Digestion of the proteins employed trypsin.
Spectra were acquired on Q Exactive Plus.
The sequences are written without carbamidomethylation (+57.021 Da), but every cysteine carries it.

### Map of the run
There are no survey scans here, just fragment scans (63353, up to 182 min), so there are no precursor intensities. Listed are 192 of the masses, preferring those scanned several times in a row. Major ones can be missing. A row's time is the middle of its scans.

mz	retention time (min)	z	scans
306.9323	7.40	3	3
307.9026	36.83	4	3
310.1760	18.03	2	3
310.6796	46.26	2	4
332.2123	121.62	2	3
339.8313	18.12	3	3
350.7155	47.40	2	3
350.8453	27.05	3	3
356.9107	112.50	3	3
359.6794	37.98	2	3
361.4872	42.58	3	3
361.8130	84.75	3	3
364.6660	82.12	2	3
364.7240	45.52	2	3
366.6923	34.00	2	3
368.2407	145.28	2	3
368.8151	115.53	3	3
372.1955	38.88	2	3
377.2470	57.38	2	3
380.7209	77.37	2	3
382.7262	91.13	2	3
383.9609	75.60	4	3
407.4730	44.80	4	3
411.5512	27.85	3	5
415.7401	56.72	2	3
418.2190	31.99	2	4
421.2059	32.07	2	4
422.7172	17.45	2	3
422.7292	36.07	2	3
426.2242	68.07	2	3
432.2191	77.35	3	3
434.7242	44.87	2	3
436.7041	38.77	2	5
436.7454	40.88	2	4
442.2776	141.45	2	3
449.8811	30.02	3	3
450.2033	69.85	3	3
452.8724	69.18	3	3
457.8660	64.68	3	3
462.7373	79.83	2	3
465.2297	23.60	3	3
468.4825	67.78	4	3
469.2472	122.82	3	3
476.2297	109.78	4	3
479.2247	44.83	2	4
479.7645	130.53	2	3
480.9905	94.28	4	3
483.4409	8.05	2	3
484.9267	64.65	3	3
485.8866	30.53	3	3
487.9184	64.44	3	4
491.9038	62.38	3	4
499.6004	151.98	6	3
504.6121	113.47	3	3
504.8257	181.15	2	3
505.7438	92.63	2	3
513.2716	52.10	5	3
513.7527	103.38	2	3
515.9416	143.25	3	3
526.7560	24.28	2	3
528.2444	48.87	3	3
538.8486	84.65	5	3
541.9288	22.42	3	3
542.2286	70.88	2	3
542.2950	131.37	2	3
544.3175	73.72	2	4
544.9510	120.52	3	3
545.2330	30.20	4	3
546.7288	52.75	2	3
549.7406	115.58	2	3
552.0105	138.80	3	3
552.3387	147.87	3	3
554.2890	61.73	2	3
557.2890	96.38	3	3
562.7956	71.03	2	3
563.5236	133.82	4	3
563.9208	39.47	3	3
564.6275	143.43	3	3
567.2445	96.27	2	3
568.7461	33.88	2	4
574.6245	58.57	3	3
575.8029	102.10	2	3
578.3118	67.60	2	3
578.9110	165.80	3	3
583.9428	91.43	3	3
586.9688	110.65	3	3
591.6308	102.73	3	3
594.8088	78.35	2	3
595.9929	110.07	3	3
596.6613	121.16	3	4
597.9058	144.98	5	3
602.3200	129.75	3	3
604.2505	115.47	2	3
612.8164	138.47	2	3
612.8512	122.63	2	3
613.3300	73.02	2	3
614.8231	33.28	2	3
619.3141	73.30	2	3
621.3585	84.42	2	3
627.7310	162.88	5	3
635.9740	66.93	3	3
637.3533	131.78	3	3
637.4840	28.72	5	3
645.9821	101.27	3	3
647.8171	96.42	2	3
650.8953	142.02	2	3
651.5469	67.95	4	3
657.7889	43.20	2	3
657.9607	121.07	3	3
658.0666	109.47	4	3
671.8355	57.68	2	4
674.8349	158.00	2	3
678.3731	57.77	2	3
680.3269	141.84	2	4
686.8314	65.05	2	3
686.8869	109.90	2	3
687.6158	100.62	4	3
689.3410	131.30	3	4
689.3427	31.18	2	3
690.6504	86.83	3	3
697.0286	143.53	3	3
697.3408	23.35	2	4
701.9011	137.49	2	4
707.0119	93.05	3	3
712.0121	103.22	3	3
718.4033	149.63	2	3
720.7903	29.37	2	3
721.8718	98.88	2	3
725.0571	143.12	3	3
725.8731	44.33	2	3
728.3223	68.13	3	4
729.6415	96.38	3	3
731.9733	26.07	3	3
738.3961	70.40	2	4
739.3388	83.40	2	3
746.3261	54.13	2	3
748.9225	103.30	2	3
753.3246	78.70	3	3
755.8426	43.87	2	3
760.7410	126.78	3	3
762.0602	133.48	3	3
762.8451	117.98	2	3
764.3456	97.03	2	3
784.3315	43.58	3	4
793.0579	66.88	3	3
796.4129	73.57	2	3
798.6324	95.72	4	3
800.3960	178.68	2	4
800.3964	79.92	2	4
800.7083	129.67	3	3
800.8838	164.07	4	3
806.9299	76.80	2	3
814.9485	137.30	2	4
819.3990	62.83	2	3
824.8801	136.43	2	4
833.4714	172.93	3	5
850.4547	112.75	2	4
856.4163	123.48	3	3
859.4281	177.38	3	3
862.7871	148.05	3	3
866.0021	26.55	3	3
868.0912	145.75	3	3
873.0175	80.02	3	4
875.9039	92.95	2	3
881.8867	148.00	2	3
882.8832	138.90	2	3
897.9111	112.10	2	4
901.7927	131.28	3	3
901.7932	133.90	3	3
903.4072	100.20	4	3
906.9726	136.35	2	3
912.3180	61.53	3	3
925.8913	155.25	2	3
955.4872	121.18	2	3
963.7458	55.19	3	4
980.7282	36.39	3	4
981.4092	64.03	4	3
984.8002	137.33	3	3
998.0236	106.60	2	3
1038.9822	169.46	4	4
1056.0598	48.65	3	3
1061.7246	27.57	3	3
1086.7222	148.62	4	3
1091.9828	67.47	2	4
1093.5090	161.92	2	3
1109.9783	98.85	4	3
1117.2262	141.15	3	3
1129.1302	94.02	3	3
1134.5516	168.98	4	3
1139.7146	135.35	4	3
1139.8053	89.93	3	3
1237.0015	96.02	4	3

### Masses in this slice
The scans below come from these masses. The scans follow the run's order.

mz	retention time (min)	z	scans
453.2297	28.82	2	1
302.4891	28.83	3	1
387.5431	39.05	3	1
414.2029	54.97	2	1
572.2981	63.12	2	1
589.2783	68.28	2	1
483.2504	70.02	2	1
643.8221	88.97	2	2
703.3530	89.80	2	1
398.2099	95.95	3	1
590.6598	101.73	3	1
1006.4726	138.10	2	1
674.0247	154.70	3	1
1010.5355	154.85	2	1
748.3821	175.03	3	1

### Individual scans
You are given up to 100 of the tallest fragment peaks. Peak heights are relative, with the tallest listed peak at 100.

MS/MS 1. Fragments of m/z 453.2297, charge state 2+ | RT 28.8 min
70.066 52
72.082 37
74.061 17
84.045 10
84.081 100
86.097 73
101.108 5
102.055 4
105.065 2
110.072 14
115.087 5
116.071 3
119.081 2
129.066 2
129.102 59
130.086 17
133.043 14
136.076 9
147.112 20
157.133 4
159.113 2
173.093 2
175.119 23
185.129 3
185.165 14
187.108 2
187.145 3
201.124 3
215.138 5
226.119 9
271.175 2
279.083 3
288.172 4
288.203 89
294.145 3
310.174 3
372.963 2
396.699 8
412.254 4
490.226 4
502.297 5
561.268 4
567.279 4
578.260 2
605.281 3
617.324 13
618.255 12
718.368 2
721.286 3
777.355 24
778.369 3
Interpreted peaks:
ion	m/z
y1 +R	175.12
y2 +I	288.20
y4 +VD	502.30
y5 +D	617.32
y6 +C	777.36
b5	618.26
y2-17	271.18
a1	101.11
Imm-V	72.08
Imm-K-17	84.08
Imm-L/I	86.10
Imm-C(cam)	133.04
First choice: KCDVDIR
ID confidence: confident

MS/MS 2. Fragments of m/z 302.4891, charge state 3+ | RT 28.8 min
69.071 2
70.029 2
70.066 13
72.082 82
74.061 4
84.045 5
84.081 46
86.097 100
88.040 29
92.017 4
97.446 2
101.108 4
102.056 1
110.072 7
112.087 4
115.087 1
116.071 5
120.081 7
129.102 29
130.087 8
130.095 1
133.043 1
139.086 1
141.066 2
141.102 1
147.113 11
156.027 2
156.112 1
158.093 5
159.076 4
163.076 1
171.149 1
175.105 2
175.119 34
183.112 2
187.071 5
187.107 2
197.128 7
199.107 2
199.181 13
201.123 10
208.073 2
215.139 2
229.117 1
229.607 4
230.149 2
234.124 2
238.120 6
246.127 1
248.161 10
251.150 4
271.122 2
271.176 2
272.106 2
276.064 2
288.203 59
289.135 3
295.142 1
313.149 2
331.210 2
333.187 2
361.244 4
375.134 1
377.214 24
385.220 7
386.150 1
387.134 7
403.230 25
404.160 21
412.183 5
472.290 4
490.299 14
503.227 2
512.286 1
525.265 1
Interpreted peaks:
ion	m/z
y1 +R	175.12
y2 +I	288.20
y3 +D	403.23
b2 +KC	289.14
b3 +D	404.16
b4 +V	503.23
y1-17	158.09
y2-17	271.18
y3-18	385.22
b2-18	271.12
b2-17	272.11
b3-18	386.15
b3-17	387.13
a1	101.11
internal DI-28	201.12
internal DI	229.12
internal CD	276.06
internal CDV	375.13
Imm-V	72.08
Imm-K-17	84.08
Imm-L/I	86.10
Imm-D	88.04
Imm-R-17	112.09
Imm-C(cam)	133.04
First choice: KCDVDIR
ID confidence: confident

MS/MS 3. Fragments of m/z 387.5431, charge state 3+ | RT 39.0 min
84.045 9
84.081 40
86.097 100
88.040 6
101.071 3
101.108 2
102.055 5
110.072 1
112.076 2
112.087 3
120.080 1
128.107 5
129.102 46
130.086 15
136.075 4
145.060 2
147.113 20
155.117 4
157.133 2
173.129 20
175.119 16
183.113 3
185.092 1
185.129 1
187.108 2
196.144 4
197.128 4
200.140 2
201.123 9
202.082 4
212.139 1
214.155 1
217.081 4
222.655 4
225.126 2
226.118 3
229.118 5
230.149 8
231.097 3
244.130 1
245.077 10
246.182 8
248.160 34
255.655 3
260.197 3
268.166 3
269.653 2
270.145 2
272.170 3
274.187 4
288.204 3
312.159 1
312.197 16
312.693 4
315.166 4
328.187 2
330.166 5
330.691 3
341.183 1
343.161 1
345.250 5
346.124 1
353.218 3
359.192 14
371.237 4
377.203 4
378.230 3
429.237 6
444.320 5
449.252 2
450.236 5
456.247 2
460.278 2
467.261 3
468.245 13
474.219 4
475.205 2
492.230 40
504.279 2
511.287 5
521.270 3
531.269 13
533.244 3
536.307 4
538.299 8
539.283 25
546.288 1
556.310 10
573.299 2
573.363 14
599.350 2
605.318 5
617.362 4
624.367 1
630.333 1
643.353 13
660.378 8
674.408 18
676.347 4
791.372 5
Interpreted peaks:
ion	m/z
y1 +K	147.11
y2 +T	248.16
y3 +E	377.20
y4 +D	492.23
y5 +I	605.32
y6 +A	676.35
y7 +D	791.37
b5	556.31
y1-18	129.10
y1-17	130.09
y2-18	230.15
y3-18	359.19
y4-18	474.22
y4-17	475.21
y6-17^2+	330.17
b2-17	225.13
b3-17	353.22
b4-18	467.26
b4-17	468.25
b5-18	538.30
b5-17	539.28
b5-18^2+	269.65
b5-17^2+	270.15
a1	101.07
a2	214.16
internal AI-28	157.13
internal AI	185.13
internal ID-28	201.12
internal DE-28	217.08
internal ID	229.12
internal ET	231.10
internal KD	244.13
internal DE	245.08
internal KDA	315.17
internal DET	346.12
Imm-E-18	84.05
Imm-K-17	84.08
Imm-L/I	86.10
Imm-D	88.04
Imm-K	101.11
Imm-E	102.06
First choice: QLKDAIDETK
ID confidence: confident

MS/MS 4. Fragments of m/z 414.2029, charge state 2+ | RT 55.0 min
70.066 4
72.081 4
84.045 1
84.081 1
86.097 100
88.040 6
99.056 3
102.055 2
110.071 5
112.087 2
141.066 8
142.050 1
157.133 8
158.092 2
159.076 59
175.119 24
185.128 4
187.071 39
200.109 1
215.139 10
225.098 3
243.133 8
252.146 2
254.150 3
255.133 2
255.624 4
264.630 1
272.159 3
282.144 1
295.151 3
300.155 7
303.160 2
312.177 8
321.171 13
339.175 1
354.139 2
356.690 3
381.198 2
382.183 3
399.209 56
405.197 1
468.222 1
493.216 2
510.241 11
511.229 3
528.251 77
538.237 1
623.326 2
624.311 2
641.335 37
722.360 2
Interpreted peaks:
ion	m/z
y1 +R	175.12
y2 +H	312.18
y3 +S	399.21
y4 +E	528.25
y4^2+	264.63
y5 +L	641.34
y5^2+	321.17
y6^2+ +A	356.69
b2 +DA	187.07
b3 +L	300.16
y1-17	158.09
y2-17	295.15
y3-18	381.20
y3-17	382.18
y4-18	510.24
y4-17	511.23
y4-18^2+	255.62
y5-18	623.33
y5-17	624.31
b3-18	282.14
a1	88.04
a2	159.08
a3	272.16
prec-18^2+	405.20
internal AL-28	157.13
internal AL	185.13
internal LE-28	215.14
internal SH	225.10
internal LE	243.13
internal ESH	354.14
Imm-E-18	84.05
Imm-L/I	86.10
Imm-E	102.06
Imm-H	110.07
Imm-R-17	112.09
First choice: DALESHR
ID confidence: confident

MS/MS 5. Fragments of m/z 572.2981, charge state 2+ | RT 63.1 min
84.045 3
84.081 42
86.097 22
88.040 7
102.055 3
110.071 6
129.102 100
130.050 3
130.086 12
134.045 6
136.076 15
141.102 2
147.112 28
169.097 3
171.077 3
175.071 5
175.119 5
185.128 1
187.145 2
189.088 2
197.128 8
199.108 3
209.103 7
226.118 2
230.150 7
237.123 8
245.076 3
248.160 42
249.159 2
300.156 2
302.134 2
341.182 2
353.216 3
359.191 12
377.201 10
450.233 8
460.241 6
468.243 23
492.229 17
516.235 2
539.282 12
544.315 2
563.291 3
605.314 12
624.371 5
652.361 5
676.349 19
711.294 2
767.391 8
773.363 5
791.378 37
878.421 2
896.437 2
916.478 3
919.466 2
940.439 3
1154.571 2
Compared with scan 3, this peptide measures about 17.03 Da lighter. Recurring here: scan 3's y1, y2, y3, y4, y5, y6 and y7. Shifted by that mass: that scan's b5 to 539.28.
Interpreted peaks:
ion	m/z
y1 +K	147.11
y2 +T	248.16
y3 +E	377.20
y4 +D	492.23
y5 +I	605.31
y6 +A	676.35
y7 +D	791.38
y8 +K	919.47
y8^2+	460.24
b3 +(pyro)-QLK	353.22
b4 +D	468.24
b5 +A	539.28
b6 +I	652.36
b7 +D	767.39
b8 +E	896.44
y1-18	129.10
y1-17	130.09
y2-18	230.15
y3-18	359.19
y7-18	773.36
b4-18	450.23
b8-18	878.42
a1	84.05
a2	197.13
a6	624.37
prec-18^2+	563.29
internal AI	185.13
internal DE	245.08
internal DAI	300.16
Imm-K-17	84.08
Imm-L/I	86.10
Imm-D	88.04
Imm-E	102.06
First choice: (pyro)-QLKDAIDETK
ID confidence: confident

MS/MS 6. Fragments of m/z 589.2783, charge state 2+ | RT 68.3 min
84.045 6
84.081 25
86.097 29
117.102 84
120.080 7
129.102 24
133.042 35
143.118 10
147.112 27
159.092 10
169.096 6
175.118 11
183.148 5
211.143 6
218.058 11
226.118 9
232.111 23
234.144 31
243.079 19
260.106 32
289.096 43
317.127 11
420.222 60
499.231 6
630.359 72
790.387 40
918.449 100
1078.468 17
Interpreted peaks:
ion	m/z
y1 +K	147.11
y2 +S	234.14
y3 +W	420.22
y5 +PI	630.36
y6 +C	790.39
y8 +GA	918.45
y9 +C	1078.47
b2 +VC	260.11
b3 +G	317.13
y1-18	129.10
a2	232.11
internal PI-28	183.15
internal PI	211.14
internal CG	218.06
internal CGA	289.10
Imm-K-17	84.08
Imm-L/I	86.10
Imm-C(cam)	133.04
Imm-W	159.09
First choice: VCGACPIWSK
ID confidence: confident

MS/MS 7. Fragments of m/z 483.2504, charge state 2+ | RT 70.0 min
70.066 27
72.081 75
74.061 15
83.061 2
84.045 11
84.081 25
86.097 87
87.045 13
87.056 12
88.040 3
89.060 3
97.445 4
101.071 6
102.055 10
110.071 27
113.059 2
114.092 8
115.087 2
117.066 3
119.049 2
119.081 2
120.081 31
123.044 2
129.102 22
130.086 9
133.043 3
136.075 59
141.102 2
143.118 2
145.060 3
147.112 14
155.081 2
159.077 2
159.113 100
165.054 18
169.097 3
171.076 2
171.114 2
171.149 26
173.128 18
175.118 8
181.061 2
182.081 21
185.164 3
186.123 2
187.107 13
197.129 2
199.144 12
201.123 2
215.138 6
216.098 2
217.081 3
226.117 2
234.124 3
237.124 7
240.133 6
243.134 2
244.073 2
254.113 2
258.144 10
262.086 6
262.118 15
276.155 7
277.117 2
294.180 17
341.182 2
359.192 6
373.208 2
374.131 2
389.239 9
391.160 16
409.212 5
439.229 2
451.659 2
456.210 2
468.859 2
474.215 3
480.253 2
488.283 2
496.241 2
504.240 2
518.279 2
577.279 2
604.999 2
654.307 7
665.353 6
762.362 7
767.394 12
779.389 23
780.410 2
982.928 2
Interpreted peaks:
ion	m/z
y1 +K	147.11
y2 +E	276.16
y3 +I	389.24
y4 +E	518.28
y5 +F	665.35
y6 +N	779.39
b2 +SV	187.11
y1-18	129.10
y1-17	130.09
y2-18	258.14
y6-17	762.36
b2-18	169.10
a2	159.11
internal EI-28	215.14
internal NF-28	234.12
internal EI	243.13
internal NF	262.12
internal FE	277.12
internal NFE	391.16
Imm-V	72.08
Imm-E-18	84.05
Imm-K-17	84.08
Imm-L/I	86.10
Imm-N	87.06
Imm-E	102.06
Imm-F	120.08
First choice: SVNFEIEK
ID confidence: fairly confident

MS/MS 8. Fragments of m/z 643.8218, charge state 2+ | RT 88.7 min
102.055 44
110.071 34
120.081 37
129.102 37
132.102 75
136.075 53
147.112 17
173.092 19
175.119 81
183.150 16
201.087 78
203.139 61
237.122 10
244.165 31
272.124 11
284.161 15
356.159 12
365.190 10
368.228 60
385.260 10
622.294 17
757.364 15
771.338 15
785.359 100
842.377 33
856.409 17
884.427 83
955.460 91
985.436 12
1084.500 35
Interpreted peaks:
ion	m/z
y1 +L	132.10
y2 +A	203.14
b4	365.19
b7 +GAE	622.29
b8 +Y	785.36
b9 +V	884.43
b10 +A	955.46
b11 +E	1084.50
a8	757.36
internal AE-28	173.09
internal AE	201.09
internal AEA	272.12
Imm-E	102.06
Imm-H	110.07
Imm-Y	136.08
First choice: IGGHGAEYVAEAL
ID confidence: confident

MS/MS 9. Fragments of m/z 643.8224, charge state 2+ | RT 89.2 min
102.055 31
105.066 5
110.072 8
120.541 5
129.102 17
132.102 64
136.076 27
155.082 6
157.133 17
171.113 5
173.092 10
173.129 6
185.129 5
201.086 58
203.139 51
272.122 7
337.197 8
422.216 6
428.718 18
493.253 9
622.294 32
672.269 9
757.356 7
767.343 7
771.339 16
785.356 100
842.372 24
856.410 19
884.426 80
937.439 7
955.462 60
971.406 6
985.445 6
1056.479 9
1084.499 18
Same precursor as scan 8. Shared peaks include scan 8's b7, b8, b9, b10, b11, y1 and y2.
Interpreted peaks:
ion	m/z
y1 +L	132.10
y2 +A	203.14
b2 +IG	171.11
b5 +GHG	422.22
b6 +A	493.25
b7 +E	622.29
b8 +Y	785.36
b9 +V	884.43
b10 +A	955.46
b11 +E	1084.50
y2-18	185.13
b8-18	767.34
internal AE-28	173.09
internal AE	201.09
internal AEA	272.12
Imm-E	102.06
Imm-H	110.07
Imm-Y	136.08
First choice: IGGHGAEYVAEAL
ID confidence: confident

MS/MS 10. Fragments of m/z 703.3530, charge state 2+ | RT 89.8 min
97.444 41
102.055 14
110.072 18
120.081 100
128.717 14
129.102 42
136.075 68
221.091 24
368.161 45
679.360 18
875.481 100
Interpreted peaks:
ion	m/z
y7	679.36
y9 +PV	875.48
b2 +YG	221.09
b3 +F	368.16
y1-18	129.10
Imm-F	120.08
Imm-Y	136.08
First choice: YGFYPVTGSTVSK
ID confidence: fairly confident

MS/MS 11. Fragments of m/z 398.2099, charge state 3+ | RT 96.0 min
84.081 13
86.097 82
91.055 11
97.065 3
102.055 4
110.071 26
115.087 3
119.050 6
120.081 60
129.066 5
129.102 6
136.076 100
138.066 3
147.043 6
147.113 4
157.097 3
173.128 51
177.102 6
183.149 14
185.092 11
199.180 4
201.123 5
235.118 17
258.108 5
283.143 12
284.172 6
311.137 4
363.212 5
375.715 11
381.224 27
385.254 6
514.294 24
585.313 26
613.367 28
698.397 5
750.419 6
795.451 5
Interpreted peaks:
ion	m/z
y1 +K	147.11
y2 +H	284.17
y3 +P	381.22
y5 +GF	585.31
y6 +I	698.40
y7 +P	795.45
b2 +YF	311.14
y1-18	129.10
y3-18	363.21
a2	283.14
internal SP-28	157.10
internal SP	185.09
internal PH	235.12
Imm-K-17	84.08
Imm-L/I	86.10
Imm-H	110.07
Imm-F	120.08
Imm-Y	136.08
First choice: YFSPIGFPHK
ID confidence: confident

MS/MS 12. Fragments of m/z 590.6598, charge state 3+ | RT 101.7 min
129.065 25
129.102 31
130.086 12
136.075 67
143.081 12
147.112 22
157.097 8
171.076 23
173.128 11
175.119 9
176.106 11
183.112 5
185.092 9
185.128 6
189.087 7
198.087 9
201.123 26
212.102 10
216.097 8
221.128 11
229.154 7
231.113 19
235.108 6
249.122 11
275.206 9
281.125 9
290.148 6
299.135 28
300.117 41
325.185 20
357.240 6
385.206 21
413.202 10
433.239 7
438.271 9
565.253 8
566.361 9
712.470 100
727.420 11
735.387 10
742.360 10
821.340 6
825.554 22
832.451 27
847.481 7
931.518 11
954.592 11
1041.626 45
Interpreted peaks:
ion	m/z
y1 +K	147.11
y2 +K	275.21
y6	712.47
y7 +I	825.55
y8 +E	954.59
y9 +S	1041.63
y13^2+	727.42
b2 +GA	129.07
b3 +S	216.10
y1-18	129.10
y1-17	130.09
b3-18	198.09
b4-18	299.14
internal PSD	300.12
internal IPN	325.19
internal PSDI	413.20
internal IPNI	438.27
internal PNIIK	566.36
First choice: GASTPSDISEIPNIIKK
ID confidence: confident

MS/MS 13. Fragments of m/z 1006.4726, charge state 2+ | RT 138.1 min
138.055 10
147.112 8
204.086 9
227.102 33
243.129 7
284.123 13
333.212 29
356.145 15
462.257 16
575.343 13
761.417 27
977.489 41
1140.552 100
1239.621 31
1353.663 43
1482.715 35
Interpreted peaks:
ion	m/z
y1 +K	147.11
y3 +SV	333.21
y4 +E	462.26
y5 +L	575.34
y6 +W	761.42
y8 +SE	977.49
y9 +Y	1140.55
y10 +V	1239.62
y11 +N	1353.66
y12 +E	1482.72
internal PE	227.10
internal GPE	284.12
internal PEE	356.15
First choice: GTSGPEENVYSEWLESVK as its M+1 isotope
ID confidence: confident

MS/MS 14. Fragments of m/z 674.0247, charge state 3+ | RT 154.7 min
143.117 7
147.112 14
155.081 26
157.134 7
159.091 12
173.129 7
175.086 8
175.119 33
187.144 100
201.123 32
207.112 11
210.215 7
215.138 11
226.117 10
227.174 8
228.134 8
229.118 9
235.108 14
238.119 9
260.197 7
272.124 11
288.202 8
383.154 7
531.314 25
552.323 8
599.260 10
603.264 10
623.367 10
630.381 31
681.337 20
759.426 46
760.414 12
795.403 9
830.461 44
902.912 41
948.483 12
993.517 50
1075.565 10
Interpreted peaks:
ion	m/z
y1 +K	147.11
y2 +I	260.20
y5 +GDV	531.31
y6 +V	630.38
y7 +E	759.43
y8 +A	830.46
y9 +Y	993.52
b9-18	795.40
internal VGD	272.12
First choice: SSNSGLLGPTLYAEVGDVIK
ID confidence: fairly confident

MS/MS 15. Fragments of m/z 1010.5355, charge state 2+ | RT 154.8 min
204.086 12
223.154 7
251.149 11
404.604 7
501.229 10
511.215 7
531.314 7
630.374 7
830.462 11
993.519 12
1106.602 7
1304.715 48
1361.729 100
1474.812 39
Same neutral mass as scan 14, at another charge and at about the same time. The peaks in common include that scan's y5, y6, y8 and y9.
Interpreted peaks:
ion	m/z
y5	531.31
y6 +V	630.37
y8 +AE	830.46
y9 +Y	993.52
y10 +L	1106.60
y12 +PT	1304.72
y13 +G	1361.73
y14 +L	1474.81
First choice: SSNSGLLGPTLYAEVGDVIK
ID confidence: fairly confident

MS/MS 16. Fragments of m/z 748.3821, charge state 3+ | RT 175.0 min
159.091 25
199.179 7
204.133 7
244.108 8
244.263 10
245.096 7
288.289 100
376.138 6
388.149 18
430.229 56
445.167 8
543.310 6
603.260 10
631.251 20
Interpreted peaks:
ion	m/z
y2 +GK	204.13
y4 +PE	430.23
y5 +L	543.31
b3 +(pyro)-QEF	388.15
b4 +G	445.17
b5 +W	631.25
internal GW	244.11
Imm-W	159.09
First choice: (pyro)-QEFGWIIPMM(ox)LQNLLPEGK
ID confidence: tentative
Other possibilities: (pyro)-QEFGWIIPM(ox)MLQNLLPEGK - tentative

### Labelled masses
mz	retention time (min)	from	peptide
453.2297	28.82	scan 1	KCDVDIR
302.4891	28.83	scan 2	KCDVDIR
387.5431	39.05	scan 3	QLKDAIDETK
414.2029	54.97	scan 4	DALESHR
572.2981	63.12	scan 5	(pyro)-QLKDAIDETK
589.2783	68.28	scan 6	VCGACPIWSK
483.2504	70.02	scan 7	SVNFEIEK
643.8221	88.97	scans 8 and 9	IGGHGAEYVAEAL
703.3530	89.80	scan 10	YGFYPVTGSTVSK
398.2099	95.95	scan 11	YFSPIGFPHK
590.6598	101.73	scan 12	GASTPSDISEIPNIIKK
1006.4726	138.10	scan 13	GTSGPEENVYSEWLESVK as its M+1 isotope
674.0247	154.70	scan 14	SSNSGLLGPTLYAEVGDVIK
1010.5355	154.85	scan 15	SSNSGLLGPTLYAEVGDVIK
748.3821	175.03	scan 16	(pyro)-QEFGWIIPMM(ox)LQNLLPEGK (site uncertain)